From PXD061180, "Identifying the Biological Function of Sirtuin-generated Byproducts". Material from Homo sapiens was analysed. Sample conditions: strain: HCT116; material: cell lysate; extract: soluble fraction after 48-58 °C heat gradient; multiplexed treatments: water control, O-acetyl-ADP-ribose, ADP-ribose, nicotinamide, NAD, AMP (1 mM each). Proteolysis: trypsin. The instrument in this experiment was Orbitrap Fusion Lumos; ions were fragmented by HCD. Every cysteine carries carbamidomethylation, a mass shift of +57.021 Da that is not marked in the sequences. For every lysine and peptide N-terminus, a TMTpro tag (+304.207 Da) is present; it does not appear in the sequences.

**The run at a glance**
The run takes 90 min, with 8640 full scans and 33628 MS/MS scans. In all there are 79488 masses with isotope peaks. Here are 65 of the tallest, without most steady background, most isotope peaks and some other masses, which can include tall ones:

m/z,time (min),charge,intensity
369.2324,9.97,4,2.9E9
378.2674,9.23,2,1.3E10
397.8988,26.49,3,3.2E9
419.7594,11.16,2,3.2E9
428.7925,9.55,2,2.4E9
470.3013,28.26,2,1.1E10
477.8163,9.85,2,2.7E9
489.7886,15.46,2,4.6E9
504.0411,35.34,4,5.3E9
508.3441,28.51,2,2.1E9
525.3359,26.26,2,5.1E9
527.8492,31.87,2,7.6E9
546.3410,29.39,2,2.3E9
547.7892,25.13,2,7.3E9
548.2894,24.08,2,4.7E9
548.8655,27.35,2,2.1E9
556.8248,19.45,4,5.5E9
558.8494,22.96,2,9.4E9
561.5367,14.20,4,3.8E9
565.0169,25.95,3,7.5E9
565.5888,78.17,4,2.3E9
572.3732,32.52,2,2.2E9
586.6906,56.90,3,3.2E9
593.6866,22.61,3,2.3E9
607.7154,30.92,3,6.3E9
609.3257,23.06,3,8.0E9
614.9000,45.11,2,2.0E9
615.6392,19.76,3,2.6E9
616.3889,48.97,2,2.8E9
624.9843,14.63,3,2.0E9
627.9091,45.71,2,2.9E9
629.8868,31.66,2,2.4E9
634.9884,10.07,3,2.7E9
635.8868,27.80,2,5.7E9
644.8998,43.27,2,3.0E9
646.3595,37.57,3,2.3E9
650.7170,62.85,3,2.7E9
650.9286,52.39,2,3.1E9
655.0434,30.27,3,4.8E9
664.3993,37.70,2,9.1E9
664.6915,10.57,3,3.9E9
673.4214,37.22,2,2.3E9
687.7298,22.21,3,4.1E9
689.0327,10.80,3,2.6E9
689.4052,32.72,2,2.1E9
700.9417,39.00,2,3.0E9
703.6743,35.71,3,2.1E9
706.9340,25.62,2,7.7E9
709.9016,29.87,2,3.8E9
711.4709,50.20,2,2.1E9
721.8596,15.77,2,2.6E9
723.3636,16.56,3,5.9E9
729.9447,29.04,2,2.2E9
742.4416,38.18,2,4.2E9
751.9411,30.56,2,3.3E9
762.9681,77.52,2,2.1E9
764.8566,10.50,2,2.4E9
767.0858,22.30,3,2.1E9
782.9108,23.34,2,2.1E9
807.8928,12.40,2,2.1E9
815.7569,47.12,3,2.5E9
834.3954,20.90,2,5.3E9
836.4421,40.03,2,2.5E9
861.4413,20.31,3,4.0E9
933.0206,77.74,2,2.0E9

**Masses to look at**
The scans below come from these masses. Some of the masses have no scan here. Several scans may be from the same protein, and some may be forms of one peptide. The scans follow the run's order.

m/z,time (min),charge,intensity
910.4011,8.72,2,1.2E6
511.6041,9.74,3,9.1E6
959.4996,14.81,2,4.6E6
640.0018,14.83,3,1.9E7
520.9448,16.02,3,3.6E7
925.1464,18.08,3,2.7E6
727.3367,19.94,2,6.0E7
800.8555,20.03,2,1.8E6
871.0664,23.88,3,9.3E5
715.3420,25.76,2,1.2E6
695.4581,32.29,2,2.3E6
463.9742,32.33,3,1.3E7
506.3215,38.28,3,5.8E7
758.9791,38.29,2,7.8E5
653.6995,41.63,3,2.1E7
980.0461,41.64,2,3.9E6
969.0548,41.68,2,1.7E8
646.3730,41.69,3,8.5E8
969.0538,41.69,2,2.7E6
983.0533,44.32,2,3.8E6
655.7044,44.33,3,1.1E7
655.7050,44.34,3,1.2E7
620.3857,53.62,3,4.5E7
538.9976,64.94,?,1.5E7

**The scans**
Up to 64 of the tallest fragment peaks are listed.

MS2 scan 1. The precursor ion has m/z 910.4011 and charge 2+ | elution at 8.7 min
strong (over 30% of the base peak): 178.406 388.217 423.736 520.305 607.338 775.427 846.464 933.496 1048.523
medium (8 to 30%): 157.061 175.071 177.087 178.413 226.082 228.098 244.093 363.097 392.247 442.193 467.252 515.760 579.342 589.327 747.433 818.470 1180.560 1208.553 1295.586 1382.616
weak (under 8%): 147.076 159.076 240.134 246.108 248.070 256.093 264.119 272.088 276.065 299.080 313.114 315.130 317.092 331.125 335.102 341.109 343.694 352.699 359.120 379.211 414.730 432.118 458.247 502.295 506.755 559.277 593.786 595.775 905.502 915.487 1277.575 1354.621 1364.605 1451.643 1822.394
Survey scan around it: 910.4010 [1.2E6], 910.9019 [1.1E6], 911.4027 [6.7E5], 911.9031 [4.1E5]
Putative peptide: SQSPAASDCSSSSSSA
Conf.: almost certain
Peak labels:
  147.076 internal-SS-CO
  157.061 internal-SS-H2O
  159.076 y2-H2O+
  175.071 internal-SS
  177.087 y2+
  240.134 internal-PAA
  246.108 y3-H2O+
  248.070 internal-CS
  264.119 y3+
  276.065 internal-DC
  317.092 internal-CSS-H2O
  335.102 internal-CSS
  363.097 internal-SDC
  392.247 b1+
  442.193 internal-PAASD
  502.295 b2-H2O+
  520.305 b2+
  579.342 a3+
  589.327 b3-H2O+
  607.338 b3+
  747.433 a5+
  775.427 b5+
  818.470 a6+
  846.464 b6+
  905.502 a7+
  915.487 b7-H2O+
  933.496 b7+
  1048.523 b8+
  1180.560 a9+
  1208.553 b9+
  1277.575 b10-H2O+
  1295.586 b10+
  1354.621 a11+
  1364.605 b11-H2O+
  1382.616 b11+
  1451.643 b12-H2O+

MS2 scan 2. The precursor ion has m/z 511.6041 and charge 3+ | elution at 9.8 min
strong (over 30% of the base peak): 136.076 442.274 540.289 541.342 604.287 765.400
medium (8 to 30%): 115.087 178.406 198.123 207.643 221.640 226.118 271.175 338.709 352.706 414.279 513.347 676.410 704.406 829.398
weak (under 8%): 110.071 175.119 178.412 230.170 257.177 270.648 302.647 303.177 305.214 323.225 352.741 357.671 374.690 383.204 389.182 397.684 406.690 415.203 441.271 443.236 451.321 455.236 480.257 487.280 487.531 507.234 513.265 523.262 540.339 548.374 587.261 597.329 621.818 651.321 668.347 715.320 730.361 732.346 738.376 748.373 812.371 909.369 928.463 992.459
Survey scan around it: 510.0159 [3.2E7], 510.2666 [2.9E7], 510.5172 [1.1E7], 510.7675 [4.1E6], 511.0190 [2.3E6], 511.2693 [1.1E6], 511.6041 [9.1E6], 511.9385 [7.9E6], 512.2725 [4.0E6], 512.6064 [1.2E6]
Putative peptide: HVYPQPGM(+15.99)QR
Conf.: almost certain
Peak labels:
  110.071 immonium H
  136.076 immonium Y
  175.119 y1+
  198.123 internal-PQ-CO
  221.640 b1++
  226.118 internal-PQ
  270.648 y5-CH4SO++
  271.175 b2++
  302.647 y5++
  303.177 y2+
  305.214 cleaved tag
  352.706 b3++
  383.204 y7-CH4SO++
  389.182 internal-YPQ
  406.690 y7-NH3++
  414.279 a1+
  415.203 y7++
  442.274 b1+
  443.236 y4-CH4SO+
  507.234 y4+
  513.347 a2+
  540.289 y5-CH4SO+
  541.342 b2+
  587.261 y5-NH3+
  604.287 y5+
  668.347 y6-CH4SO+
  676.410 a3+
  704.406 b3+
  715.320 y6-NH3+
  732.346 y6+
  765.400 y7-CH4SO+
  812.371 y7-NH3+
  829.398 y7+
  928.463 y8-CH4SO+
  992.459 y8+

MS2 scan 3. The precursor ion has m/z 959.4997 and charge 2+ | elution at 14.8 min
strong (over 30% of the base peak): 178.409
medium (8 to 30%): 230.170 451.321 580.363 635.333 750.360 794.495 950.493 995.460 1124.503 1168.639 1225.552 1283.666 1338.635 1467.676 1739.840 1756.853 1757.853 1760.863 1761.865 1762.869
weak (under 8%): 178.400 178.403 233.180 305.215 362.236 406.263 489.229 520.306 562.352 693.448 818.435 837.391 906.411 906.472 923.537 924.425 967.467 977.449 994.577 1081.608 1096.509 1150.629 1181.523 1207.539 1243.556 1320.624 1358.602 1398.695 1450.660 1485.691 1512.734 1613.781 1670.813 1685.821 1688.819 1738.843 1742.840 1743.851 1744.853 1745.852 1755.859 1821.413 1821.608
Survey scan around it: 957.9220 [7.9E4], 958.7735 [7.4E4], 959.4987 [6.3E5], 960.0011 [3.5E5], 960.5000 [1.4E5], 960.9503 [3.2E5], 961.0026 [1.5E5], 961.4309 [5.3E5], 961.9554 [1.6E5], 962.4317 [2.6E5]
Putative peptide: TNDDSSAETIEK
Conf.: almost certain
Peak labels:
  305.215 cleaved tag
  406.263 b1+
  451.321 y1+
  520.306 b2+
  562.352 y2-H2O+
  580.363 y2+
  635.333 b3+
  693.448 y3+
  750.360 b4+
  794.495 y4+
  837.391 b5+
  906.411 b6-H2O+
  923.537 y5+
  924.425 b6+
  950.493 prec-H2O++
  967.467 a7+
  977.449 b7-H2O+
  994.577 y6+
  995.460 b7+
  1081.608 y7+
  1096.509 a8+
  1124.503 b8+
  1150.629 y8-H2O+
  1168.639 y8+
  1207.539 b9-H2O+
  1225.552 b9+
  1283.666 y9+
  1320.624 b10-H2O+
  1338.635 b10+
  1398.695 y10+
  1450.660 b11-NH3+
  1467.676 b11+
  1512.734 y11+

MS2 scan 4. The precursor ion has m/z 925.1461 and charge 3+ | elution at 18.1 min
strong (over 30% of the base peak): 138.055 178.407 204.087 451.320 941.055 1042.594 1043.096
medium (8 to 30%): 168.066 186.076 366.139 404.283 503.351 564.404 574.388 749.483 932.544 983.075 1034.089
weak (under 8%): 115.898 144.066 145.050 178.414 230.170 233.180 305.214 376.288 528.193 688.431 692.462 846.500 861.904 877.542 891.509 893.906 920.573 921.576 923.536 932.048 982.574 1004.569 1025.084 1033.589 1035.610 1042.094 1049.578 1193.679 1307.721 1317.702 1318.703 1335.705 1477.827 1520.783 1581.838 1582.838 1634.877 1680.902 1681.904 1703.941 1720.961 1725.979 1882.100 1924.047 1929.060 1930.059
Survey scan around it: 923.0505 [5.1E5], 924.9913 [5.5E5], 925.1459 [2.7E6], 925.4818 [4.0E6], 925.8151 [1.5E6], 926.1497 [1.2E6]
Putative peptide: VVANGTGTQGQLK plus an N-glycan near 892 Da; its composition is open
Conf.: highly likely
Peak labels:
  138.055 ox HexNAc fragment
  144.066 ox HexNAc fragment
  168.066 ox HexNAc-2H2O
  186.076 ox HexNAc-H2O
  204.087 ox HexNAc
  305.214 cleaved tag
  366.139 ox HexHexNAc
  376.288 a1+
  404.283 b1+
  451.320 y1+
  503.351 b2+
  528.193 ox Hex2HexNAc
  564.404 y2+
  574.388 b3+
  688.431 b4+
  692.462 y3+
  749.483 y4+
  846.500 b6+
  877.542 y5+
  941.055 Y0++
  1004.569 b8+
  1035.610 y7+
  1042.594 Y1++
  1043.096 Y1++ isotope
  1193.679 y9+
  1307.721 y10+
  1317.702 b11+
  1318.703 b11+ isotope
  1477.827 y12+

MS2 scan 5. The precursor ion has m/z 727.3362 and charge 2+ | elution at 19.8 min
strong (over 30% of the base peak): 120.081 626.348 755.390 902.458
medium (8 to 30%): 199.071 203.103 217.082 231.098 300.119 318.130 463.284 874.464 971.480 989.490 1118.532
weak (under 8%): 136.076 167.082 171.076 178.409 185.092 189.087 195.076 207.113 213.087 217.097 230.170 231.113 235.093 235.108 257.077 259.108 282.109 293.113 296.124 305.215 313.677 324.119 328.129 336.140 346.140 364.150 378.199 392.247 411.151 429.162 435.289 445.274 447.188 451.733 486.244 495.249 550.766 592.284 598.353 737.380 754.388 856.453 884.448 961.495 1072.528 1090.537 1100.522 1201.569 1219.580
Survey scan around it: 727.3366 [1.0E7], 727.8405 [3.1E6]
Putative peptide: SAYEFSETES
Conf.: almost certain
Peak labels:
  120.081 immonium F
  136.076 immonium Y
  203.103 internal-ET-CO
  207.113 internal-AY-CO
  213.087 internal-ET-H2O
  217.082 y2-H2O+
  231.098 internal-ET
  235.093 y2+
  235.108 internal-AY
  293.113 internal-YE
  305.215 cleaved tag
  318.130 y3-H2O+
  336.140 y3+
  346.140 internal-AYE-H2O
  364.150 internal-AYE
  392.247 b1+
  435.289 a2+
  445.274 b2-H2O+
  463.284 b2+
  598.353 a3+
  626.348 b3+
  737.380 b4-H2O+
  755.390 b4+
  874.464 a5+
  884.448 b5-H2O+
  902.458 b5+
  961.495 a6+
  971.480 b6-H2O+
  989.490 b6+
  1090.537 a7+
  1100.522 b7-H2O+
  1118.532 b7+
  1201.569 b8-H2O+
  1219.580 b8+

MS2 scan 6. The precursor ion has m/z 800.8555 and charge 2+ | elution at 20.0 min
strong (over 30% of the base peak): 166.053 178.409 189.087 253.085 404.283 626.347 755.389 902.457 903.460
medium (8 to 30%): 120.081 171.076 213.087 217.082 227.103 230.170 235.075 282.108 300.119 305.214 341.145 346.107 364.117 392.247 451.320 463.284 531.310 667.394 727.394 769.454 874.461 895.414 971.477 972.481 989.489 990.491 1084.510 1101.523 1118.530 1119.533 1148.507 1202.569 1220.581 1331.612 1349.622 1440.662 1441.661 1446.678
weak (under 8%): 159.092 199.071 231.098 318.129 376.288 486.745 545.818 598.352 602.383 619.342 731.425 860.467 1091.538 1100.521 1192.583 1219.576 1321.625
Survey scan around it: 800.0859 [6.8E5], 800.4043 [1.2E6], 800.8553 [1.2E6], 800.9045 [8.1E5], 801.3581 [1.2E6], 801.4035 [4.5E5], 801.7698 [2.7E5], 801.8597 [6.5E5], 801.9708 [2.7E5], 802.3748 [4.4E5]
Compared with scan 5, the neutral mass is about 147.04 Da heavier. The peaks in common include scan 5's b1+, b2+, b3+, b4+, b5+, b6+, b7+ and b8+.
Putative peptide: SAYEFSETESM(+15.99)
Conf.: almost certain
Peak labels:
  120.081 immonium F
  166.053 y1+
  189.087 y2-CH4SO+
  199.071 internal-SE-H2O
  213.087 internal-ET-H2O
  217.082 internal-SE
  231.098 internal-ET
  235.075 y2-H2O+
  253.085 y2+
  305.214 cleaved tag
  318.129 y3-CH4SO+
  364.117 y3-H2O+
  392.247 b1+
  463.284 b2+
  598.352 a3+
  626.347 b3+
  727.394 a4+
  755.389 b4+
  874.461 a5+
  902.457 b5+
  903.460 b5+ isotope
  971.477 b6-H2O+
  989.489 b6+
  990.491 b6+ isotope
  1100.521 b7-H2O+
  1118.530 b7+
  1219.576 b8+

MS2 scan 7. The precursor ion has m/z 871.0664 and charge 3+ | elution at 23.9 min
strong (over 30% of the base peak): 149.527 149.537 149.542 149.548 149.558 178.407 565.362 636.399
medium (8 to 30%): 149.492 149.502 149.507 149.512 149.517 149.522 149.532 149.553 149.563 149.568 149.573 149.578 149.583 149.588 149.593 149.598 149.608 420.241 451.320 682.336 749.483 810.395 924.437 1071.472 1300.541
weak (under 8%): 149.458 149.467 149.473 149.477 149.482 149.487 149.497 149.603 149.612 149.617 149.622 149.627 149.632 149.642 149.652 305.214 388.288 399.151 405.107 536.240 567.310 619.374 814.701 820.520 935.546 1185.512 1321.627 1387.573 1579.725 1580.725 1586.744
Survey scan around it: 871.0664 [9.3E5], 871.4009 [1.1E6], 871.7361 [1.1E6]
Putative peptide: DFDQNM(+15.99)NDSCEDALANK
Conf.: almost certain
Peak labels:
  305.214 cleaved tag
  405.107 internal-CED
  420.241 b1+
  451.320 y1+
  565.362 y2+
  567.310 b2+
  619.374 y3-NH3+
  636.399 y3+
  682.336 b3+
  749.483 y4+
  810.395 b4+
  820.520 y5+
  924.437 b5+
  935.546 y6+
  1071.472 b6+
  1185.512 b7+
  1300.541 b8+
  1387.573 b9+

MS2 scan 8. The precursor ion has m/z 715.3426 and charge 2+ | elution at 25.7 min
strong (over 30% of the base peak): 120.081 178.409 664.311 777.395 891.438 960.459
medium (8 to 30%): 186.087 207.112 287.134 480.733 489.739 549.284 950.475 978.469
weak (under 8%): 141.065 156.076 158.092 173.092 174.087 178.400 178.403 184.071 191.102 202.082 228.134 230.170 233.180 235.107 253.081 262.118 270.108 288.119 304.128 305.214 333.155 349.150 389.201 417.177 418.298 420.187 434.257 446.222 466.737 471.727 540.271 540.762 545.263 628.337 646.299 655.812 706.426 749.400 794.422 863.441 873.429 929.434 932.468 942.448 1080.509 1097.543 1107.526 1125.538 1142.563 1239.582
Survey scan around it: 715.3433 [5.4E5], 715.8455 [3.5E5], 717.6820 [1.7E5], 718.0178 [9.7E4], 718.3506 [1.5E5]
Putative peptide: EDDLNSFNAT
Conf.: almost certain
Peak labels:
  120.081 immonium F
  158.092 internal-NA-CO
  173.092 y2-H2O+
  174.087 internal-NS-CO
  184.071 internal-NS-H2O
  186.087 internal-NA
  191.102 y2+
  202.082 internal-NS
  207.112 internal-SF-CO
  228.134 internal-LN
  235.107 internal-SF
  262.118 internal-FN
  287.134 y3-H2O+
  288.119 y3-NH3+
  305.214 cleaved tag
  333.155 internal-FNA
  349.150 internal-NSF
  420.187 internal-SFNA
  434.257 b1+
  549.284 b2+
  646.299 b3-H2O+
  664.311 b3+
  749.400 a4+
  777.395 b4+
  863.441 a5+
  873.429 b5-H2O+
  891.438 b5+
  950.475 a6+
  960.459 b6-H2O+
  978.469 b6+
  1097.543 a7+
  1107.526 b7-H2O+
  1125.538 b7+
  1239.582 b8+

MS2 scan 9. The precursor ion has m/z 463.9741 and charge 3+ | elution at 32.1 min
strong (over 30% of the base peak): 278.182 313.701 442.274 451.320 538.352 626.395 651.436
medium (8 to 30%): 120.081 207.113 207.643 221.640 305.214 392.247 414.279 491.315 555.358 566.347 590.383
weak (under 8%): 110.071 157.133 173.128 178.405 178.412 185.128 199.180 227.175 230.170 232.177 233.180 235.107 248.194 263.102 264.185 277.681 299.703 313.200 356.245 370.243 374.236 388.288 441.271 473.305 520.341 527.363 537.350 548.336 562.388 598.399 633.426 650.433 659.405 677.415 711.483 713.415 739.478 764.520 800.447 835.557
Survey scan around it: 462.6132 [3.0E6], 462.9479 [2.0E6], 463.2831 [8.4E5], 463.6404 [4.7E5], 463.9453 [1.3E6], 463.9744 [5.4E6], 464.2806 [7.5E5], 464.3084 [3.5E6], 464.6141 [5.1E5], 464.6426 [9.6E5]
Putative peptide: HLAILSK
Conf.: almost certain
Peak labels:
  110.071 immonium H
  157.133 internal-LA-CO
  185.128 internal-LA
  199.180 internal-IL-CO
  221.640 b1++
  227.175 internal-IL
  278.182 b2++
  305.214 cleaved tag
  313.701 b3++
  370.243 b4++
  414.279 a1+
  442.274 b1+
  451.320 y1+
  520.341 y2-H2O+
  527.363 a2+
  537.350 b2-H2O+
  538.352 y2+
  555.358 b2+
  598.399 a3+
  626.395 b3+
  633.426 y3-H2O+
  651.436 y3+
  711.483 a4+
  739.478 b4+
  764.520 y4+
  835.557 y5+

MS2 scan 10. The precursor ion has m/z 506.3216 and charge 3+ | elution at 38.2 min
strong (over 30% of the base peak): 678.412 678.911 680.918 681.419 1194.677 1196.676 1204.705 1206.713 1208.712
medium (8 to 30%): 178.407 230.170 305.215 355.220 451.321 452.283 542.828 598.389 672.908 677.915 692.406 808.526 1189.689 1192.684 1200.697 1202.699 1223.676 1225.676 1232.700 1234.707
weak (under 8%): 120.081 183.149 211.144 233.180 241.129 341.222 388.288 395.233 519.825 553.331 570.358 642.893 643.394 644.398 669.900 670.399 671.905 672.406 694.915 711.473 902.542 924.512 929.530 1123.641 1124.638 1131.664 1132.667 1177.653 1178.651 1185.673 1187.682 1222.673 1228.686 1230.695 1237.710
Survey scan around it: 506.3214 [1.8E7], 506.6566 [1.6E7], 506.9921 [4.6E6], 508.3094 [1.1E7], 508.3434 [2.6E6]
Putative peptide: FTRPLFK
Conf.: almost certain
Peak labels:
  120.081 immonium F
  305.215 cleaved tag
  355.220 b3++
  395.233 b4-NH3++
  451.321 y1+
  452.283 b1+
  553.331 b2+
  598.389 y2+
  692.406 b3-NH3+
  711.473 y3+
  808.526 y4+
  902.542 b5-NH3+

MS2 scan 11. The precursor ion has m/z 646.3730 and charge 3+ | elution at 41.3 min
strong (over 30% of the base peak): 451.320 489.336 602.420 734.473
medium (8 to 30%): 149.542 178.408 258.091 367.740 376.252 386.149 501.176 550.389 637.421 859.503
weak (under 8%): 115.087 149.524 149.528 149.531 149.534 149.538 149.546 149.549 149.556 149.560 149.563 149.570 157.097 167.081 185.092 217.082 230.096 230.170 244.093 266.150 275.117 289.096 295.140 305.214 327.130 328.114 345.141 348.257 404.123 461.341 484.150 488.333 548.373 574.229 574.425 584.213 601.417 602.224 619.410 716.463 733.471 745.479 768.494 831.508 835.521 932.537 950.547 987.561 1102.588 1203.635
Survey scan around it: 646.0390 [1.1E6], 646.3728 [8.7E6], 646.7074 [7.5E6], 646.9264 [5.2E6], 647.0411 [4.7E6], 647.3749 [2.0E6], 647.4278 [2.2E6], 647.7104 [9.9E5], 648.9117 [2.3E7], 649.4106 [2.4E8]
Putative peptide: AILPCQDTPSVK
Conf.: almost certain
Peak labels:
  157.097 internal-PS-CO
  167.081 internal-PS-H2O
  185.092 internal-PS
  217.082 internal-DT
  230.096 internal-PC-CO
  244.093 internal-QD
  258.091 internal-PC
  289.096 internal-CQ
  305.214 cleaved tag
  327.130 internal-QDT-H2O
  345.141 internal-QDT
  348.257 a1+
  367.740 y4++
  376.252 b1+
  386.149 internal-PCQ
  404.123 internal-CQD
  451.320 y1+
  461.341 a2+
  489.336 b2+
  501.176 internal-PCQD
  550.389 y2+
  574.425 a3+
  602.224 internal-PCQDT
  602.420 b3+
  619.410 y3-H2O+
  637.421 y3+
  716.463 y4-H2O+
  734.473 y4+
  831.508 a5+
  835.521 y5+
  859.503 b5+
  932.537 y6-H2O+
  950.547 y6+
  987.561 b6+
  1102.588 b7+
  1203.635 b8+

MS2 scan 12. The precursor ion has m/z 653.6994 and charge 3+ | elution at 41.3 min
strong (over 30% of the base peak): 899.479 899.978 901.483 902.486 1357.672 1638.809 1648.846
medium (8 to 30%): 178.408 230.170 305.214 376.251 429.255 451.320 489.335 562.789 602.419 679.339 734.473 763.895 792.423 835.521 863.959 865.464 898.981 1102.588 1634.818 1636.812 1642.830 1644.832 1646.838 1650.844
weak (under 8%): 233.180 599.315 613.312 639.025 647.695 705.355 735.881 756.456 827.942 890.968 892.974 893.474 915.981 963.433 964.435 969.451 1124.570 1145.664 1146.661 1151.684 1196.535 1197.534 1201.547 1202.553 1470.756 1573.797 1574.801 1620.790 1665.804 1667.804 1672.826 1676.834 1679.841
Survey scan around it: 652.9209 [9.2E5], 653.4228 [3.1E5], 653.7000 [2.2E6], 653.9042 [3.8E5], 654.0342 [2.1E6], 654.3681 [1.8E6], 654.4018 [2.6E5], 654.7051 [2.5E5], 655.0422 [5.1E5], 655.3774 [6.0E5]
Relative to scan 11, this peptide measures about 21.98 Da heavier. Recurring here: scan 11's b1+, b2+, b3+, y1+, y4+ and y5+. Moved by the same mass: scan 11's b7+ to 1124.570.
Putative peptide: AILPCQDTPSVK plus a sodium ion in place of a proton (+21.982 Da), site not determined
Conf.: highly likely
Peak labels:
  305.214 cleaved tag
  376.251 b1+
  451.320 y1+
  489.335 b2+
  602.419 b3+
  647.695 prec-H2O+++
  679.339 y9++
  734.473 y4+
  735.881 y10++
  792.423 y11++
  835.521 y5+
  1124.570 b7+
  1357.672 y9+
  1470.756 y10+

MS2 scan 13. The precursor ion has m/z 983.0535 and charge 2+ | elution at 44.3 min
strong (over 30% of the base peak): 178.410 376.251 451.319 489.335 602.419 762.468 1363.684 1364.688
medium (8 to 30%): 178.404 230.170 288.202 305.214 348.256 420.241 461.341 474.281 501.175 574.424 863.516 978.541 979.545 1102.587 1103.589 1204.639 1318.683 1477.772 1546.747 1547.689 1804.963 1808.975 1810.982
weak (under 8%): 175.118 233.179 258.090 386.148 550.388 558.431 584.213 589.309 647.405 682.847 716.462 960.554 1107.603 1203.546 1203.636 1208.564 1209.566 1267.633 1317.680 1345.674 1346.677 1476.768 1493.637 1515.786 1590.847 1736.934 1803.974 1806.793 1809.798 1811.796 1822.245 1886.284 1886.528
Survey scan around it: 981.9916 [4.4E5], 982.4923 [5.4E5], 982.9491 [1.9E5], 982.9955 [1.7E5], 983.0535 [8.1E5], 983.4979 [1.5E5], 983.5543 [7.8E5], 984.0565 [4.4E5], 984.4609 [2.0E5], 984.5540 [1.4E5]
Against scan 11, the neutral mass is about 28.00 Da heavier. The peaks in common include that scan's b1+, b2+, b3+, b7+, b8+, y1+ and y2+. Moved by the same mass: scan 11's y4+ to 762.468, y5+ to 863.516, y6+ to 978.541.
Putative peptide: AILPCQDTPS(+27.99)VK
Conf.: highly likely
Peak labels:
  258.090 internal-PC
  305.214 cleaved tag
  348.256 a1+
  376.251 b1+
  386.148 internal-PCQ
  451.319 y1+
  461.341 a2+
  489.335 b2+
  501.175 internal-PCQD
  550.388 y2+
  574.424 a3+
  602.419 b3+
  647.405 y3-H2O+
  762.468 y4+
  863.516 y5+
  978.541 y6+
  979.545 y6+ isotope
  1102.587 b7+
  1203.636 b8+
  1345.674 y9-H2O+
  1363.684 y9+
  1476.768 y10+

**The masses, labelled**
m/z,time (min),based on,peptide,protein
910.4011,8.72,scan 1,SQSPAASDCSSSSSSA,BAG3
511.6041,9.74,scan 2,HVYPQPGM(+15.99)QR,BAG3
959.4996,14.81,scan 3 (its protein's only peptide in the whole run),TNDDSSAETIEK,RPGR (rests on one peptide)
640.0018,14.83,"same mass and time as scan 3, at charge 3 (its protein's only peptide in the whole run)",TNDDSSAETIEK,RPGR (rests on one peptide)
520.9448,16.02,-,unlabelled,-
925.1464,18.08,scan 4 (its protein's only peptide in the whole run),"VVANGTGTQGQLK, glycosylated (about 892 Da of glycan, composition uncertain)",GUSB (rests on one peptide)
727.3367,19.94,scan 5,SAYEFSETES,LTA4H
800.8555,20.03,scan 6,SAYEFSETESM(+15.99),LTA4H
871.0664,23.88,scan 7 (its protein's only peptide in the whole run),DFDQNM(+15.99)NDSCEDALANK,CEP170B (rests on one peptide)
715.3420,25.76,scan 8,EDDLNSFNAT,LTA4H
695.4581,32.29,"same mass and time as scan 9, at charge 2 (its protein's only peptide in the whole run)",HLAILSK,TXNDC9 (rests on one peptide)
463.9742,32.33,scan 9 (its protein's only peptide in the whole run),HLAILSK,TXNDC9 (rests on one peptide)
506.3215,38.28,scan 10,FTRPLFK,LTA4H
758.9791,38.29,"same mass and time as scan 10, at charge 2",FTRPLFK,LTA4H
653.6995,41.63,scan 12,AILPCQDTPSVK + a sodium ion in place of a proton (+21.982 Da) (site open),LTA4H
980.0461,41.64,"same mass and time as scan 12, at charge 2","AILPCQDTPSVK, carrying a sodium ion in place of a proton (+21.982 Da) at an undetermined site",LTA4H
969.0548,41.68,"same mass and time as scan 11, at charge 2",AILPCQDTPSVK,LTA4H
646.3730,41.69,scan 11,AILPCQDTPSVK,LTA4H
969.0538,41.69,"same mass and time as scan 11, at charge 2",AILPCQDTPSVK,LTA4H
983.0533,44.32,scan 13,AILPCQDTPS(+27.99)VK,LTA4H
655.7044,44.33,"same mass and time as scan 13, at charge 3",AILPCQDTPS(+27.99)VK,LTA4H
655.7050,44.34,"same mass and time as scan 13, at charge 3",AILPCQDTPS(+27.99)VK,LTA4H
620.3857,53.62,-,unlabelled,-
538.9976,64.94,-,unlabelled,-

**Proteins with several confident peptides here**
- Scans 1 and 2: 2 peptides of BAG family molecular chaperone regulator 3 (BAG3, O95817). These scans cover residues 112-121 and 171-186 of its 575 residues.
- Scans 5, 6, 8, 10, 11, 12 and 13: 5 peptides of Leukotriene A-4 hydrolase (LTA4H, P09960). These scans cover residues 143-154, 231-241, 481-490 and 567-573 of its 611 residues.